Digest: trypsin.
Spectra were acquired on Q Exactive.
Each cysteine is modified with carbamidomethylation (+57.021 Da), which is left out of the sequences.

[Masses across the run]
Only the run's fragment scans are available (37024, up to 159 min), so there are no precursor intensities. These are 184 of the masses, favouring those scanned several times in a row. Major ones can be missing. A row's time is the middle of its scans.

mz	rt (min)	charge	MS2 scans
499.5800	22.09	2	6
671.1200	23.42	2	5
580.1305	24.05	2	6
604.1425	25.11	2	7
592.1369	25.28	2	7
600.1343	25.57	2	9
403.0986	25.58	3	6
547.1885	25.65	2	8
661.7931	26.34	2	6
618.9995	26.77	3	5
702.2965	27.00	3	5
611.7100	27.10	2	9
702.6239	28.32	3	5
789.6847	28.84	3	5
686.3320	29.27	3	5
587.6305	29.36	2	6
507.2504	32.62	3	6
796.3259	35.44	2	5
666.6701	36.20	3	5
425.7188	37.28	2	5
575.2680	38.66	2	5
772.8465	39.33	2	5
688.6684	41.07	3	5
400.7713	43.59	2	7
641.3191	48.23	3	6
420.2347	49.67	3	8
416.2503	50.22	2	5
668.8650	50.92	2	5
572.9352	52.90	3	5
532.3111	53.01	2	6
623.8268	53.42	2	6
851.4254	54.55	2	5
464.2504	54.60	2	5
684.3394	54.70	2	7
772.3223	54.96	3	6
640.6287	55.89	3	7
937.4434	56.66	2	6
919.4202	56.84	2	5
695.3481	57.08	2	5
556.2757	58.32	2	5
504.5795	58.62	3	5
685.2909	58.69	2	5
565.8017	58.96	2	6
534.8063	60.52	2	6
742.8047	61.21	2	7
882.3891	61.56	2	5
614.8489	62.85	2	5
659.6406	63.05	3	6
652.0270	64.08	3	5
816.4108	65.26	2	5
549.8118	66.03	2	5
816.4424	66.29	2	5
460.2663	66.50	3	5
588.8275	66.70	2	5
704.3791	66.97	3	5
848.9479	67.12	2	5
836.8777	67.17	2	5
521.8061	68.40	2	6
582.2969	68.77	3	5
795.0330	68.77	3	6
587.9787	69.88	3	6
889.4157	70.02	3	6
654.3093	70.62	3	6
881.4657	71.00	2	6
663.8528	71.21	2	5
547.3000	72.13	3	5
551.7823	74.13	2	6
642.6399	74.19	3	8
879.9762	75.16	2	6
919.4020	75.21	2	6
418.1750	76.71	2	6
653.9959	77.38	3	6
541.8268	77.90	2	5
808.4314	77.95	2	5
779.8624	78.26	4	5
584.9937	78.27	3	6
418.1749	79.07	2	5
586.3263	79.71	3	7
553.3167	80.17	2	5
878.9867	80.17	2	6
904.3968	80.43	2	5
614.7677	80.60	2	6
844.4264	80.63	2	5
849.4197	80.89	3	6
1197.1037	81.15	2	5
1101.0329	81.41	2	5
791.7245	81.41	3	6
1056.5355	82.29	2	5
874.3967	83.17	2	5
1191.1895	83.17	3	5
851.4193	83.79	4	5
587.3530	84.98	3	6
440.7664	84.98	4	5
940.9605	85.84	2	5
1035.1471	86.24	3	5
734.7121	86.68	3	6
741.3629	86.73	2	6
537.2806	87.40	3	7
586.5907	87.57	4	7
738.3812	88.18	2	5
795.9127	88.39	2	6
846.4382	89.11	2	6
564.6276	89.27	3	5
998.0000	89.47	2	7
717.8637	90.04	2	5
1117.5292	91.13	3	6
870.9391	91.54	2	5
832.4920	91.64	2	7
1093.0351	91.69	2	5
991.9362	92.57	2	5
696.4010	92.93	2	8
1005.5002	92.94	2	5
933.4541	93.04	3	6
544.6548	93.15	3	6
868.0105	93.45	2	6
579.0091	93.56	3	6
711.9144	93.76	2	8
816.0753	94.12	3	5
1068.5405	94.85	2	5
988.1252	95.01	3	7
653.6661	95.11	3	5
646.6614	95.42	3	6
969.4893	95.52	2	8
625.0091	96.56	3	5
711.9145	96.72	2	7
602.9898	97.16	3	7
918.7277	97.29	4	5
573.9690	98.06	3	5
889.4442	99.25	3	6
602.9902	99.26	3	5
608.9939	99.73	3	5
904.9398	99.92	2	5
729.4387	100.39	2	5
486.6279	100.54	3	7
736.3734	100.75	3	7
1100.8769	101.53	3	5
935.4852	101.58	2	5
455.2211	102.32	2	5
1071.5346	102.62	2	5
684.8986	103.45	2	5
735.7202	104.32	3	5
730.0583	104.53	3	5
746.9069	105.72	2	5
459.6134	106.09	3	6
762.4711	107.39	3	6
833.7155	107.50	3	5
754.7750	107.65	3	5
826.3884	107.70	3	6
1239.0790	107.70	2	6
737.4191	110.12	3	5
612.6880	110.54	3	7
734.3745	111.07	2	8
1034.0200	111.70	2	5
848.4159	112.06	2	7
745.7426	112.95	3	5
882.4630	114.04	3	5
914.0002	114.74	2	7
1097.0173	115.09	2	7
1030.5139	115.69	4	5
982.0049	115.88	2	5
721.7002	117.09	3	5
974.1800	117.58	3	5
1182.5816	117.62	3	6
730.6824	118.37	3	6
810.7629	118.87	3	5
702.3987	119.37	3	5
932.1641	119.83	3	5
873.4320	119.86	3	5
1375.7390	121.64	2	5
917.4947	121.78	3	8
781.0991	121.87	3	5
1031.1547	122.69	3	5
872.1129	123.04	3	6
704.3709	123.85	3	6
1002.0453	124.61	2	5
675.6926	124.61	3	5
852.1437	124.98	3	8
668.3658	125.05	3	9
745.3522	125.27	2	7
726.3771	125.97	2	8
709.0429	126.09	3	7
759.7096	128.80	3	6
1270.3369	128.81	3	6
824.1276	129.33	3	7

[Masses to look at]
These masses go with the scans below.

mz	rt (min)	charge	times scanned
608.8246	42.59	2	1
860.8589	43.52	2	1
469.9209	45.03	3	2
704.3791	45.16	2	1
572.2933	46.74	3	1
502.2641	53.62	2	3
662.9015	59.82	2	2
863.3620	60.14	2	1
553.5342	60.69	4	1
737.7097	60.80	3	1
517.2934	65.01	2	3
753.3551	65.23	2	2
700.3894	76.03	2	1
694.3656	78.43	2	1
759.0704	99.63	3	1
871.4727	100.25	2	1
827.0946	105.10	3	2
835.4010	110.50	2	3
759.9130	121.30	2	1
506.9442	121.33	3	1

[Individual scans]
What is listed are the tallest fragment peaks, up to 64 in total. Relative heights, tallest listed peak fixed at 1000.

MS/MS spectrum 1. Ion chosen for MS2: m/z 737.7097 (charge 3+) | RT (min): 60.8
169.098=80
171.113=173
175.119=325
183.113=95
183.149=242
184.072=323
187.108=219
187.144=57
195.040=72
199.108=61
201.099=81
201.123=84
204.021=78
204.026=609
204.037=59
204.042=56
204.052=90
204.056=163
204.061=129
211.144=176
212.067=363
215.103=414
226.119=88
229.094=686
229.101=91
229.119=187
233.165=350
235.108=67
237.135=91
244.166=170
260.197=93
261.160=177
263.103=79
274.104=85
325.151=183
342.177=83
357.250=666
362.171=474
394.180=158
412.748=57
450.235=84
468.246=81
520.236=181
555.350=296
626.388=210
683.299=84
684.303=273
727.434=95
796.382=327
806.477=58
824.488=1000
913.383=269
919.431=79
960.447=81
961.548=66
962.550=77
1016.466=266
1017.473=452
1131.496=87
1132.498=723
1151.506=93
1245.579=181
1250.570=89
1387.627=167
Top hit: VDFLGCSKDEVHPTAPTPLK, almost certain, 99%
Peak identities:
260.20 → y2
357.25 → y3
555.35 → y5
626.39 → y6
727.43 → y7
824.49 → y8
412.75 → y8^2
961.55 → y9
215.10 → b2
362.17 → b3
1151.51 → b10
1250.57 → b11
1387.63 → b12
806.48 → y8-H2O
919.43 → b17-NH3^2
187.11 → a2
468.25 → internal PTAPT
962.55 → y9+i
Further peaks fit a co-eluting peptide: NNLDGYLYSEER (2+), giving y1 175.12, b2 229.09, b3 342.18, y4 520.24, y5 683.30, y6 796.38, y8 1016.47, y9 1131.50

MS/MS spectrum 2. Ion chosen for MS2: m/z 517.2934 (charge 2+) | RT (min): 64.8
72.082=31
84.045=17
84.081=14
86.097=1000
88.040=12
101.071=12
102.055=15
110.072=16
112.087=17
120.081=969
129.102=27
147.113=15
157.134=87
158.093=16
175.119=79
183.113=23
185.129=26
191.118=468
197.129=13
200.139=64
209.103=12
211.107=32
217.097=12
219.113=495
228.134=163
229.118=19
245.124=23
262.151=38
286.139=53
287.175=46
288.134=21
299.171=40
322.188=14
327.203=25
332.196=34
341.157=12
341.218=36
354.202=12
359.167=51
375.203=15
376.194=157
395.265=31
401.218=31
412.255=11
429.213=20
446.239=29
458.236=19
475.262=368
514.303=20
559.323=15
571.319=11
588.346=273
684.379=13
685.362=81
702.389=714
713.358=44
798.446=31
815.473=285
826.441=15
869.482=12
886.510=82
Top hit: FALNASGVVR, highly likely, 85%; or something else, less likely, 15%
Peak identities:
175.12 → y1
588.35 → y6
702.39 → y7
815.47 → y8
886.51 → y9
219.11 → b2
332.20 → b3
446.24 → b4
158.09 → y1-NH3
571.32 → y6-NH3
684.38 → y7-H2O
685.36 → y7-NH3
798.45 → y8-NH3
869.48 → y9-NH3
429.21 → b4-NH3
191.12 → a2
157.13 → internal AL-CO
185.13 → internal AL
200.14 → internal LN-CO
228.13 → internal LN
299.17 → internal ALN
72.08 → immonium V
86.10 → immonium L/I
112.09 → immonium R-NH3
120.08 → immonium F

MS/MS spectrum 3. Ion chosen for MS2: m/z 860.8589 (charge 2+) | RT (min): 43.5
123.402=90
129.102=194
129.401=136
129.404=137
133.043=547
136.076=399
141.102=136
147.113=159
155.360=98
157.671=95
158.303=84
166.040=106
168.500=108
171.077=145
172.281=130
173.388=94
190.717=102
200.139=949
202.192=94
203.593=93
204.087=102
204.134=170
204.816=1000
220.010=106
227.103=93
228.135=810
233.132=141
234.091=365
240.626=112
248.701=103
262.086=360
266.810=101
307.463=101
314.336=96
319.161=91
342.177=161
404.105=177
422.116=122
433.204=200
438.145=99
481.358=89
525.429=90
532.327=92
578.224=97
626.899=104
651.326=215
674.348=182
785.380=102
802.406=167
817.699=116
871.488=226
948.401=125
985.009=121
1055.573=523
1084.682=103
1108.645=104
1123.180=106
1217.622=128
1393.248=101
Top hit: CTCYNGYQLQNDGK, almost certain, 99%
Peak identities:
147.11 → y1
204.13 → y2
319.16 → y3
433.20 → y4
674.35 → y6
802.41 → y7
262.09 → b2
422.12 → b3
129.10 → y1-H2O
785.38 → y7-NH3
404.11 → b3-H2O
133.04 → a1
234.09 → a2
438.15 → internal CYN
136.08 → immonium Y

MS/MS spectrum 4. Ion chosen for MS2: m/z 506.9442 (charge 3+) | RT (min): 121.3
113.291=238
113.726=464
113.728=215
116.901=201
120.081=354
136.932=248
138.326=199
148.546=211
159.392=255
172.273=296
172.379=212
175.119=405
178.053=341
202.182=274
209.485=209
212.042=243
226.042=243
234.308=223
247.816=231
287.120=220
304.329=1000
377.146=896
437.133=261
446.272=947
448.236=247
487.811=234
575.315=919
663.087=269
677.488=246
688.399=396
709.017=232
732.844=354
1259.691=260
Top hit: NDFIVEIIEASLR, highly likely, 90%
Peak identities:
175.12 → y1
446.27 → y4
575.32 → y5
688.40 → y6
377.15 → b3
120.08 → immonium F

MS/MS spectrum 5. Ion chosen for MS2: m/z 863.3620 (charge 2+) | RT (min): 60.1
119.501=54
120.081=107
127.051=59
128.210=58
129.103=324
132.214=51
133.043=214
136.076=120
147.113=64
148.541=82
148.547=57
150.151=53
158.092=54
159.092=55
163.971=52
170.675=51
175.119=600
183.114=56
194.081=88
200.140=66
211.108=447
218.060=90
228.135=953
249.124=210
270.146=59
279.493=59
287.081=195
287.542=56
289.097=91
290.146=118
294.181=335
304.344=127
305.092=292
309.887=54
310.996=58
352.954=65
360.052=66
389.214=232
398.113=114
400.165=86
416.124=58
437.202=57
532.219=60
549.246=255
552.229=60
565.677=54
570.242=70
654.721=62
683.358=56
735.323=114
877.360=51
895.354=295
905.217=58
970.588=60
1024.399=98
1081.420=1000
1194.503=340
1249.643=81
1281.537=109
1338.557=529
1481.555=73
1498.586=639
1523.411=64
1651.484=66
Top hit: VQCGSLGECWCVDR, almost certain, 99%
Peak identities:
175.12 → y1
290.15 → y2
389.21 → y3
549.25 → y4
735.32 → y5
895.35 → y6
1024.40 → y7
1081.42 → y8
1194.50 → y9
1281.54 → y10
1338.56 → y11
1498.59 → y12
228.14 → b2
532.22 → b5
158.09 → y1-NH3
1481.56 → y12-NH3
211.11 → b2-NH3
200.14 → a2
218.06 → internal CG
287.08 → internal CGS-H2O
289.10 → internal QC
305.09 → internal CGS
133.04 → immonium C(cam)
159.09 → immonium W

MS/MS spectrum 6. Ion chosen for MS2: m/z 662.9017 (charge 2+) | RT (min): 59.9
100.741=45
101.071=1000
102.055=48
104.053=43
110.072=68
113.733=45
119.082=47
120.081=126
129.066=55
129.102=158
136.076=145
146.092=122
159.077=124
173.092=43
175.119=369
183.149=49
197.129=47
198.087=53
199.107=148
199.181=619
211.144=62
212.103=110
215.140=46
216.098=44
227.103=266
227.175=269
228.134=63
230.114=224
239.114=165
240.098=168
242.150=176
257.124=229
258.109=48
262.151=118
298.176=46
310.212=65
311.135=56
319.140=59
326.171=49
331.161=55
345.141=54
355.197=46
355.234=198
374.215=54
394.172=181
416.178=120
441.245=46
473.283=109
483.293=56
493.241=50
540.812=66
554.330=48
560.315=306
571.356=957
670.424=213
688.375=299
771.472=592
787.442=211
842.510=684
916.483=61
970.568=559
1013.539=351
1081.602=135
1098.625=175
Top hit: ILQQATVPLVSR, almost certain, 99%
Peak identities:
175.12 → y1
262.15 → y2
571.36 → y5
670.42 → y6
771.47 → y7
842.51 → y8
970.57 → y9
1098.63 → y10
227.18 → b2
355.23 → b3
483.29 → b4
554.33 → b5
1081.60 → y10-NH3
540.81 → y10-H2O^2
199.18 → a2
173.09 → internal AT
183.15 → internal PL-CO
197.13 → internal VP
211.14 → internal PL
242.15 → internal LQ
257.12 → internal QQ
298.18 → internal TVP
310.21 → internal VPL
441.25 → internal LQQA
101.07 → immonium Q

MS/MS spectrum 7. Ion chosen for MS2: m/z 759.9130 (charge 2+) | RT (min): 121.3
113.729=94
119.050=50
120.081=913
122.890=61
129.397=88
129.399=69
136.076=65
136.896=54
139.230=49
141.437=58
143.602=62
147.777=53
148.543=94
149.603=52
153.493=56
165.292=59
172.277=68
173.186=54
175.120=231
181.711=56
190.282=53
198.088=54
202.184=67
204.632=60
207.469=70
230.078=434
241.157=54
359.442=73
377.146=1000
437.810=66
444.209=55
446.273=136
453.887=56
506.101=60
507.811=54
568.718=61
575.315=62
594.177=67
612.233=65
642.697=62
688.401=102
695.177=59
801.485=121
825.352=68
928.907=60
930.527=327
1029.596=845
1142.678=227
The same neutral mass as scan 4, in a different charge state and at about the same time. The peaks in common include scan 4's b3, y1, y4, y5 and y6.
Top hit: NDFIVEIIEASLR, almost certain, 99%
Peak identities:
175.12 → y1
446.27 → y4
575.32 → y5
688.40 → y6
801.49 → y7
930.53 → y8
1029.60 → y9
1142.68 → y10
230.08 → b2
377.15 → b3
120.08 → immonium F

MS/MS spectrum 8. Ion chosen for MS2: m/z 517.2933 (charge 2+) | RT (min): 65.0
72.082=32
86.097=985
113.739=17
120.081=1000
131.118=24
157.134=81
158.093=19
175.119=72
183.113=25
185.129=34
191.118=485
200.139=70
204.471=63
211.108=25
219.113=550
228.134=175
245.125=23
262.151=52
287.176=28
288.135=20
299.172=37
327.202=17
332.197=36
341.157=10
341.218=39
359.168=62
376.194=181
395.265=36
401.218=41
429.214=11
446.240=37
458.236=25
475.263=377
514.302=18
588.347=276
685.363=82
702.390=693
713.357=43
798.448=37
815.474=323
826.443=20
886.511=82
The same precursor as scan 2 and at about the same time. The peaks in common include that scan's b2, b3, b4, y1, y6, y7, y8 and y9.
Top hit: FALNASGVVR, highly likely, 85%; or something else, less likely, 15%
Peak identities:
175.12 → y1
588.35 → y6
702.39 → y7
815.47 → y8
886.51 → y9
219.11 → b2
332.20 → b3
446.24 → b4
158.09 → y1-NH3
685.36 → y7-NH3
798.45 → y8-NH3
429.21 → b4-NH3
191.12 → a2
157.13 → internal AL-CO
185.13 → internal AL
200.14 → internal LN-CO
228.13 → internal LN
299.17 → internal ALN
72.08 → immonium V
86.10 → immonium L/I
120.08 → immonium F

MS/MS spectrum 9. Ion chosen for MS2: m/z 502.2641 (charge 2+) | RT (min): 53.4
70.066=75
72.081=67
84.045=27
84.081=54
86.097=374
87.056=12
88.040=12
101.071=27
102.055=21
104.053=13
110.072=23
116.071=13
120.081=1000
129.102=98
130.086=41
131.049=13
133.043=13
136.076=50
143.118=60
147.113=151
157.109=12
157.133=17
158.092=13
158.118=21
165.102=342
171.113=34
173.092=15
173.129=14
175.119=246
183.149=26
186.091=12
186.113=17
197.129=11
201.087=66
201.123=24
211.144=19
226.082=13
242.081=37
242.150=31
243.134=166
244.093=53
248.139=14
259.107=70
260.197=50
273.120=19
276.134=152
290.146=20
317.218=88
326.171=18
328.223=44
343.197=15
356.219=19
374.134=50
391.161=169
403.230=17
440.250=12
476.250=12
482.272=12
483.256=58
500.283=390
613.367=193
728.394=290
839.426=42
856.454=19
Top hit: FQDIPIDR, almost certain, 99%
Peak identities:
175.12 → y1
290.15 → y2
403.23 → y3
500.28 → y4
613.37 → y5
728.39 → y6
856.45 → y7
276.13 → b2
391.16 → b3
157.11 → y1-H2O
158.09 → y1-NH3
273.12 → y2-NH3
482.27 → y4-H2O
483.26 → y4-NH3
839.43 → y7-NH3
259.11 → b2-NH3
374.13 → b3-NH3
248.14 → a2
183.15 → internal IP-CO
211.14 → internal IP
244.09 → internal QD
326.17 → internal DIP
70.07 → immonium P
84.05 → immonium Q-NH3
86.10 → immonium L/I
88.04 → immonium D
101.07 → immonium Q
120.08 → immonium F

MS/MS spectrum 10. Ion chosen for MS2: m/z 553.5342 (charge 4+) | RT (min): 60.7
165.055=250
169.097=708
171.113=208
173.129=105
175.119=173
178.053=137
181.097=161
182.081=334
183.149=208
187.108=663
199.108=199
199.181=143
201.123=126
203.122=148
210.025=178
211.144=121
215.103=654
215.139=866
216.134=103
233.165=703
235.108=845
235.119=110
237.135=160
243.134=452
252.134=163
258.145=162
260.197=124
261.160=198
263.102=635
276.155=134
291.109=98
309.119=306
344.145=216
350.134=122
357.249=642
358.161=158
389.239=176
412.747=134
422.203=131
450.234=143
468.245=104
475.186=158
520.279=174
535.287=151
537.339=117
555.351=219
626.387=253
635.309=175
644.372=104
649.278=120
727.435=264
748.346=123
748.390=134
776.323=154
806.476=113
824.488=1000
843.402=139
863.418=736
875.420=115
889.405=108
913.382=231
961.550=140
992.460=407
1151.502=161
The same neutral mass as scan 1, in a different charge state and at about the same time. Recurring here: that scan's y2, y3, y5, y6, y7, y8, y8^2 and y9.
Top hit: VDFLGCSKDEVHPTAPTPLK, highly likely, 90%
Peak identities:
260.20 → y2
357.25 → y3
555.35 → y5
626.39 → y6
727.44 → y7
824.49 → y8
412.75 → y8^2
961.55 → y9
215.10 → b2
1151.50 → b10
537.34 → y5-H2O
806.48 → y8-H2O
187.11 → a2
344.15 → internal DEV
468.25 → internal PTAPT

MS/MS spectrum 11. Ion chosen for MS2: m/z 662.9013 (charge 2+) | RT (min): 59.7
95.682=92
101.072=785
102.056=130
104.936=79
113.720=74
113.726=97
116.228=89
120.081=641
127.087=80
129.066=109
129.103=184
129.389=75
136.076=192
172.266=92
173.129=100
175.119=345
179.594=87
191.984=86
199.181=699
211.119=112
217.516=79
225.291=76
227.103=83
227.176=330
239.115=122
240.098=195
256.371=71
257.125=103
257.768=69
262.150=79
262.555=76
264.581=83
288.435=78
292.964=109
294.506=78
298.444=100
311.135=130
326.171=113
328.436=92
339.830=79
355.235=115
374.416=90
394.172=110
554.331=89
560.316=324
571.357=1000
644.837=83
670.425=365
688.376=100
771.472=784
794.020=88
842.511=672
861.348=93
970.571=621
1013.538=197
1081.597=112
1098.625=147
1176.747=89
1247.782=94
The same precursor as scan 6 and at about the same time. The peaks in common include scan 6's y1, y2, y5, y6, y7, y8, y9 and y10.
Top hit: ILQQATVPLVSR, almost certain, 99%
Peak identities:
175.12 → y1
262.15 → y2
571.36 → y5
670.43 → y6
771.47 → y7
842.51 → y8
970.57 → y9
1098.63 → y10
227.18 → b2
355.24 → b3
554.33 → b5
1081.60 → y10-NH3
199.18 → a2
257.13 → internal QQ
101.07 → immonium Q

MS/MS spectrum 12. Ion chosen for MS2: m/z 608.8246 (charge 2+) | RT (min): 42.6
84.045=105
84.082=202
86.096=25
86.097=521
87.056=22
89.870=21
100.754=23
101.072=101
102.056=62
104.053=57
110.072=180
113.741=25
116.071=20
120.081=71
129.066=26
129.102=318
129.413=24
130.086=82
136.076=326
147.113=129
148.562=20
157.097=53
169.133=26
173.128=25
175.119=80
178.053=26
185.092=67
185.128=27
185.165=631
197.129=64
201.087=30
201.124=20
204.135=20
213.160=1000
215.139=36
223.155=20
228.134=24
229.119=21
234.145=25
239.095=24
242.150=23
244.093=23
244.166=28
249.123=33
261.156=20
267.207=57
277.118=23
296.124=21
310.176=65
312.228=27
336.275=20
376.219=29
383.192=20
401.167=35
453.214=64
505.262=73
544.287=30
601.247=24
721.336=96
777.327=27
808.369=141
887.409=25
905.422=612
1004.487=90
Top hit: LVVPSTDEAASK, almost certain, 99%
Peak identities:
147.11 → y1
234.15 → y2
376.22 → y4
505.26 → y5
721.34 → y7
808.37 → y8
905.42 → y9
453.21 → y9^2
1004.49 → y10
213.16 → b2
312.23 → b3
129.10 → y1-H2O
130.09 → y1-NH3
887.41 → y9-H2O
185.17 → a2
157.10 → internal PS-CO
169.13 → internal VP-CO
185.09 → internal PS
197.13 → internal VP
201.09 → internal EA
401.17 → internal PSTD
601.25 → internal PSTDEA
84.05 → immonium E-H2O
84.08 → immonium K-NH3
86.10 → immonium L/I
102.06 → immonium E

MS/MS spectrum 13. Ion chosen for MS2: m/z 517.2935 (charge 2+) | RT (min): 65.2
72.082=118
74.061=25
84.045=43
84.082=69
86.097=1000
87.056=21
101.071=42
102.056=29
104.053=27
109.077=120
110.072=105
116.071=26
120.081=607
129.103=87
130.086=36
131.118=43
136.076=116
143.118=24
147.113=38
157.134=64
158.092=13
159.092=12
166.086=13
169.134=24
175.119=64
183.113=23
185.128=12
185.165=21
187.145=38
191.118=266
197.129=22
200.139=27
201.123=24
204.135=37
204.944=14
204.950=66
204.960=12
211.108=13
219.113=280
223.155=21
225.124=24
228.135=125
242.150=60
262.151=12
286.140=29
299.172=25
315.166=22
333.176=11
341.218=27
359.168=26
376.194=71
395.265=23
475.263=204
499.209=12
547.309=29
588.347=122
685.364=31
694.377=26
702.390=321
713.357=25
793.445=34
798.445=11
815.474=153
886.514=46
Same precursor as scan 2 and at about the same time. Shared peaks include that scan's b2, y1, y6, y7, y8 and y9.
Top hit: FALNASGVVR, highly likely, 85%; or something else, less likely, 15%
Peak identities:
175.12 → y1
588.35 → y6
702.39 → y7
815.47 → y8
886.51 → y9
219.11 → b2
158.09 → y1-NH3
685.36 → y7-NH3
798.45 → y8-NH3
191.12 → a2
157.13 → internal AL-CO
185.13 → internal AL
200.14 → internal LN-CO
228.14 → internal LN
299.17 → internal ALN
315.17 → internal ASGV
72.08 → immonium V
86.10 → immonium L/I
87.06 → immonium N
120.08 → immonium F

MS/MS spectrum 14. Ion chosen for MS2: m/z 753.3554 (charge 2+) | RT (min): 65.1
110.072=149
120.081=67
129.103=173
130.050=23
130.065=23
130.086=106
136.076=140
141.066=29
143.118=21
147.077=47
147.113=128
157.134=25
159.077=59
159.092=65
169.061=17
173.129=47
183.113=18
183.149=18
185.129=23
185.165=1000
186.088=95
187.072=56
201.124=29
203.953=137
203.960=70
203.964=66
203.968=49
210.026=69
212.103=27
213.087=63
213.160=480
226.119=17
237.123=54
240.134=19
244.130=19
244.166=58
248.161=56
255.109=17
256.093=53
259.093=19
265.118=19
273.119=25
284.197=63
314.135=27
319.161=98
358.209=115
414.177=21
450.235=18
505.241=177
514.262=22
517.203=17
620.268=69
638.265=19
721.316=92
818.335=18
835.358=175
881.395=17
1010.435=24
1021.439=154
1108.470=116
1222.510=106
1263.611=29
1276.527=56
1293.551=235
Top hit: LVANSWNTDWGDK, almost certain, 99%
Peak identities:
147.11 → y1
319.16 → y3
505.24 → y4
620.27 → y5
721.32 → y6
835.36 → y7
1021.44 → y8
1108.47 → y9
1222.51 → y10
1293.55 → y11
213.16 → b2
284.20 → b3
129.10 → y1-H2O
130.09 → y1-NH3
244.13 → y2-H2O
818.34 → y7-NH3
1276.53 → y11-NH3
185.17 → a2
186.09 → internal AN
255.11 → internal ANS-H2O
273.12 → internal ANS
517.20 → internal WNTD
159.09 → immonium W

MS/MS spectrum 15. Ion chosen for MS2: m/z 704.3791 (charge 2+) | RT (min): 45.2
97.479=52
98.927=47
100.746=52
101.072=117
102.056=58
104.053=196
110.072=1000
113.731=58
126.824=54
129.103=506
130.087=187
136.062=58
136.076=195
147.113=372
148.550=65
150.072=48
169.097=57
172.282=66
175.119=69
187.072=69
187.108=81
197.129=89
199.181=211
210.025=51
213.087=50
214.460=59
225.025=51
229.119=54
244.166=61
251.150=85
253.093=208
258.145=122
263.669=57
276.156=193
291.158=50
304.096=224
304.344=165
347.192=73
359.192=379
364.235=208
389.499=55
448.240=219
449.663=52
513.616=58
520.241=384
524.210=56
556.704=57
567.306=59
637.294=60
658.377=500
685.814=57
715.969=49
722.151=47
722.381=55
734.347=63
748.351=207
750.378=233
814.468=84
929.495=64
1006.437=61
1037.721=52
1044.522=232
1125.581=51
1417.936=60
Top hit: ILHDDGVPITAEK, almost certain, 99%
Peak identities:
147.11 → y1
276.16 → y2
347.19 → y3
448.24 → y4
658.38 → y6
814.47 → y8
929.50 → y9
1044.52 → y10
364.24 → b3
750.38 → b7
129.10 → y1-H2O
130.09 → y1-NH3
258.15 → y2-H2O
199.18 → a2
722.38 → a7
197.13 → internal VP
251.15 → internal LH
253.09 → internal HD
102.06 → immonium E
110.07 → immonium H

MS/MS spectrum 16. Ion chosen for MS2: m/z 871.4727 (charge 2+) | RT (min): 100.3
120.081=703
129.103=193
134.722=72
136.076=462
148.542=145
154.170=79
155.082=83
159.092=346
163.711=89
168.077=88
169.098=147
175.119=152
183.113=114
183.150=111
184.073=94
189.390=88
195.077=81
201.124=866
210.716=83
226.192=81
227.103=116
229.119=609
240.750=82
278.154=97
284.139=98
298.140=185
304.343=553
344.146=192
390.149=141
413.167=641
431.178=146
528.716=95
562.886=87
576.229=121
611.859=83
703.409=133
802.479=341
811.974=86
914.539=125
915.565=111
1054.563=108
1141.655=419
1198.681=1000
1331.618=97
Top hit: DLDSIGPEIVQTLSVR, almost certain, 99%
Peak identities:
175.12 → y1
703.41 → y6
802.48 → y7
915.57 → y8
1141.66 → y10
1198.68 → y11
229.12 → b2
344.15 → b3
431.18 → b4
413.17 → b4-H2O
201.12 → a2
155.08 → internal GP
227.10 → internal PE

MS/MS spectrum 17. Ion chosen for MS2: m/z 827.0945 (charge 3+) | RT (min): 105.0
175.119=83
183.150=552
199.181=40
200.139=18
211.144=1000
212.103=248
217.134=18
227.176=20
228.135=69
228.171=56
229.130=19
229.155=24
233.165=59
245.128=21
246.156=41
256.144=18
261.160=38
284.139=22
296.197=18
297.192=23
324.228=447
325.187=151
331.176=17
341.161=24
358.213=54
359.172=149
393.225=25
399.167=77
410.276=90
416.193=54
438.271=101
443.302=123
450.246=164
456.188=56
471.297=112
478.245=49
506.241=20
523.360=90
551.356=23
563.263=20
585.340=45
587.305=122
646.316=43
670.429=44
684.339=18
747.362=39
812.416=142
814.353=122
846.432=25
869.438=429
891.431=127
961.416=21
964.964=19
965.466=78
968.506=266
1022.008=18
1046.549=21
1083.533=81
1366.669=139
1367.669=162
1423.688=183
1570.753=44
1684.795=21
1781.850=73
Top hit: GGIPLIFPNFGPWDVGPQHGFAR, almost certain, 99%
Peak identities:
175.12 → y1
246.16 → y2
393.23 → y3
450.25 → y4
587.31 → y5
812.42 → y7
869.44 → y8
968.51 → y9
1083.53 → y10
1366.67 → y12
1423.69 → y13
1570.75 → y14
1684.80 → y15
1781.85 → y16
891.43 → y16^2
964.96 → y17^2
228.14 → b3
325.19 → b4
438.27 → b5
551.36 → b6
229.13 → y2-NH3
200.14 → a3
297.19 → a4
410.28 → a5
523.36 → a6
324.23 → internal IPL
341.16 → internal GPW
358.21 → internal IFP
359.17 → internal FPN
399.17 → internal PWD
416.19 → internal PNFG
456.19 → internal GPWD
471.30 → internal PLIF
506.24 → internal FPNF
1367.67 → y12+i

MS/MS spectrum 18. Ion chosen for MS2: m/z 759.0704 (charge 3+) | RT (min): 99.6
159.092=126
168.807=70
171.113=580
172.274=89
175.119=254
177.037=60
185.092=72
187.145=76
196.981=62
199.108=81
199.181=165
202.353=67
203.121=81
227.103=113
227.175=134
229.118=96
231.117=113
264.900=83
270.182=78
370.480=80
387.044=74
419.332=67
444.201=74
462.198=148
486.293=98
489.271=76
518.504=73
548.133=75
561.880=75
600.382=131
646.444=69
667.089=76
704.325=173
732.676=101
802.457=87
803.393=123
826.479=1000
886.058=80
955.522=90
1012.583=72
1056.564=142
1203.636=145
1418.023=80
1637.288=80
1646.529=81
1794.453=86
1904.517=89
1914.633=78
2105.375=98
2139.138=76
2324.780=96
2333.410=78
Top hit: GIVPSNYLEVFTEPEVQVVR, highly likely, 90%
Peak identities:
175.12 → y1
600.38 → y5
826.48 → y7
955.52 → y8
1056.56 → y9
1203.64 → y10
171.11 → b2
270.18 → b3
462.20 → internal PSNY
489.27 → internal LEVF
704.33 → internal PSNYLE

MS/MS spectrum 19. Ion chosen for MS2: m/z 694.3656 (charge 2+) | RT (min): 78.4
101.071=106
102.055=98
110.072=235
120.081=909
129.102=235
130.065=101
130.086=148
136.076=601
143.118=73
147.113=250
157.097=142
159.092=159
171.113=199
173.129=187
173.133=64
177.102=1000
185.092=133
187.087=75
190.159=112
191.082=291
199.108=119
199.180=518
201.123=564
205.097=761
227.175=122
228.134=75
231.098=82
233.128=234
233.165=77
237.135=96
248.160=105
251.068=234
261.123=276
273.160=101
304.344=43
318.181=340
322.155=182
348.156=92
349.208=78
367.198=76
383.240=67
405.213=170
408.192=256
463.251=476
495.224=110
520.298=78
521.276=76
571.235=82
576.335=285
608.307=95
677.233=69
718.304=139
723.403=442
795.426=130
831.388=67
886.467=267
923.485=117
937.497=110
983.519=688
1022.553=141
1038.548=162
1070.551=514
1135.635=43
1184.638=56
Top hit: GFISPYFINTTK, almost certain, 99%
Peak identities:
147.11 → y1
248.16 → y2
349.21 → y3
463.25 → y4
576.34 → y5
723.40 → y6
886.47 → y7
983.52 → y8
1070.55 → y9
205.10 → b2
318.18 → b3
405.21 → b4
129.10 → y1-H2O
130.09 → y1-NH3
187.09 → b2-H2O
177.10 → a2
157.10 → internal SP-CO
173.13 → internal IS-CO
185.09 → internal SP
201.12 → internal IS
228.13 → internal IN
233.13 → internal PY-CO
261.12 → internal PY
348.16 → internal SPY
408.19 → internal PYF
495.22 → internal SPYF
521.28 → internal PYFI
120.08 → immonium F
136.08 → immonium Y

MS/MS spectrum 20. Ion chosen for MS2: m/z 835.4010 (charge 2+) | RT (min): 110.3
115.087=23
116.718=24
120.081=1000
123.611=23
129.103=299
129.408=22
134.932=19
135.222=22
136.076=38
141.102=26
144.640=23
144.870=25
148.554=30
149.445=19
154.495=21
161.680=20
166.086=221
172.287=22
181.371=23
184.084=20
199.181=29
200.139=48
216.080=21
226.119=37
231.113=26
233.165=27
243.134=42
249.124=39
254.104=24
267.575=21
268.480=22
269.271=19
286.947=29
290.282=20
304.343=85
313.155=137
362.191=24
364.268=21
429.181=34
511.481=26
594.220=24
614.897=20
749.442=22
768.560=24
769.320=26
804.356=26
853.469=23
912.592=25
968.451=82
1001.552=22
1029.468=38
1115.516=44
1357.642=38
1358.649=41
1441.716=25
Top hit: AKPQPAMEDFLEFF, more likely than not, 75%; or something else, less likely, 25%
Peak identities:
166.09 → y1
313.16 → y2
200.14 → b2
968.45 → b9
1115.52 → b10
1357.64 → b12
226.12 → internal PQ
243.13 → internal LE
429.18 → internal PAME
120.08 → immonium F
1358.65 → b12+i

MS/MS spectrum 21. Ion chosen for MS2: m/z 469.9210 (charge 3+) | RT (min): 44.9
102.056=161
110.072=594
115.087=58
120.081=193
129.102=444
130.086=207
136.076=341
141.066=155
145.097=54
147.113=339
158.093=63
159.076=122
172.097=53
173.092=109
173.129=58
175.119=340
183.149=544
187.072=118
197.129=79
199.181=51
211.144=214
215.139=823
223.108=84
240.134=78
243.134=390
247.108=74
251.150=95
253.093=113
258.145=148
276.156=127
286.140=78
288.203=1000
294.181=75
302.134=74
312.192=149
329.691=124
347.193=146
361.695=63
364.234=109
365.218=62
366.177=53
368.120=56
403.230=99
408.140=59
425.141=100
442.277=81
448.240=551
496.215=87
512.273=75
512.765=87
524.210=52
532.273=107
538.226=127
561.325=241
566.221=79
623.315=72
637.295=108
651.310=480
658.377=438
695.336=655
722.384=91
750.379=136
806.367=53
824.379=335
Same neutral mass as scan 15, at another charge and at about the same time. Shared peaks include scan 15's b3, b7, y1, y2, y3, y4 and y6.
Top hit: ILHDDGVPITAEK, almost certain, 99%
Peak identities:
147.11 → y1
276.16 → y2
347.19 → y3
448.24 → y4
561.33 → y5
658.38 → y6
329.69 → y6^2
364.23 → b3
240.13 → b4^2
651.31 → b6
750.38 → b7
129.10 → y1-H2O
130.09 → y1-NH3
258.15 → y2-H2O
199.18 → a2
623.32 → a6
722.38 → a7
294.18 → internal PIT-H2O
302.13 → internal TAE
312.19 → internal PIT
366.18 → internal LHD
368.12 → internal HDD
425.14 → internal HDDG
512.27 → internal PITAE
102.06 → immonium E
110.07 → immonium H

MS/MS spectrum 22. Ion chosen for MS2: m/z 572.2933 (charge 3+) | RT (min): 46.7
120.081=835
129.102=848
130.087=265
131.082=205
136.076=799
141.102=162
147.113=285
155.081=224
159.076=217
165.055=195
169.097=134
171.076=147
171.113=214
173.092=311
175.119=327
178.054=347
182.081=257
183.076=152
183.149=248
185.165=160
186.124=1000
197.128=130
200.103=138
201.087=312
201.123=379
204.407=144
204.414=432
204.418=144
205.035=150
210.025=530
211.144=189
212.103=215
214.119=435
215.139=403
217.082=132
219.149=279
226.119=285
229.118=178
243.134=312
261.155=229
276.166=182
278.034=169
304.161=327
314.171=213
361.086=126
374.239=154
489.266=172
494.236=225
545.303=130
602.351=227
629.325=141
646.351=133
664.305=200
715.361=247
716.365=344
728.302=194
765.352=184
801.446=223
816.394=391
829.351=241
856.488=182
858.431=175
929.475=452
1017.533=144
Top hit: LEEQGGATQAQIDLNK, highly likely, 90%
Peak identities:
147.11 → y1
261.16 → y2
131.08 → y2^2
374.24 → y3
489.27 → y4
602.35 → y5
801.45 → y7
243.13 → b2
129.10 → y1-H2O
130.09 → y1-NH3
215.14 → a2

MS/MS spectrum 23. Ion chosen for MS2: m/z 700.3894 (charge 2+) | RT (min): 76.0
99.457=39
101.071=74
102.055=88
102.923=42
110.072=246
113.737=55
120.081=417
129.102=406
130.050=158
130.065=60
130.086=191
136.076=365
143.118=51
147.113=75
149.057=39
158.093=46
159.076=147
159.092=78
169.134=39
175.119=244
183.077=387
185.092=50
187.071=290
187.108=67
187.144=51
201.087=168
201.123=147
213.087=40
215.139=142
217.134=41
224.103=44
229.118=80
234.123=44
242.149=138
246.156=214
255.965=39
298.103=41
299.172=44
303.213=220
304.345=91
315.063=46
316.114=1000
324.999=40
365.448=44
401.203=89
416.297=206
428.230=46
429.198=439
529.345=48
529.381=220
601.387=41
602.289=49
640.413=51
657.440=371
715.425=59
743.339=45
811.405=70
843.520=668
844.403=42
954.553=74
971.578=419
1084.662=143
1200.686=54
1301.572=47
Top hit: [+42.0106]-SADLQWQILRK, almost certain, 99%
Peak identities:
147.11 → y1
303.21 → y2
416.30 → y3
529.38 → y4
657.44 → y5
843.52 → y6
971.58 → y7
1084.66 → y8
130.05 → b1
201.09 → b2
316.11 → b3
429.20 → b4
743.34 → b6
129.10 → y1-H2O
130.09 → y1-NH3
640.41 → y5-NH3
954.55 → y7-NH3
183.08 → b2-H2O
298.10 → b3-H2O
102.06 → a1
401.20 → a4
159.08 → internal AD-CO
187.07 → internal AD
201.12 → internal DL-CO
229.12 → internal DL
242.15 → internal LQ
428.23 → internal LQW
101.07 → immonium Q
159.09 → immonium W

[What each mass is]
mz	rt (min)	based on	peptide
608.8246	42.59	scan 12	LVVPSTDEAASK
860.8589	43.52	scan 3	CTCYNGYQLQNDGK
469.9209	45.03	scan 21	ILHDDGVPITAEK
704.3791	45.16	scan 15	ILHDDGVPITAEK
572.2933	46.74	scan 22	LEEQGGATQAQIDLNK
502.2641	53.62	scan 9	FQDIPIDR
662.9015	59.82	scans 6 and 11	ILQQATVPLVSR
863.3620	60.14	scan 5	VQCGSLGECWCVDR
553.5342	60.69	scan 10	VDFLGCSKDEVHPTAPTPLK
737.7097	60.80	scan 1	VDFLGCSKDEVHPTAPTPLK
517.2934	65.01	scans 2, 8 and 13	FALNASGVVR
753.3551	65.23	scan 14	LVANSWNTDWGDK
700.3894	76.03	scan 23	[+42.0106]-SADLQWQILRK
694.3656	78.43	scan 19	GFISPYFINTTK
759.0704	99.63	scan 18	GIVPSNYLEVFTEPEVQVVR
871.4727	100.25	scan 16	DLDSIGPEIVQTLSVR
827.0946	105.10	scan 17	GGIPLIFPNFGPWDVGPQHGFAR
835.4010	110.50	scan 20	AKPQPAMEDFLEFF (uncertain)
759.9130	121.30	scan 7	NDFIVEIIEASLR
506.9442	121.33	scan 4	NDFIVEIIEASLR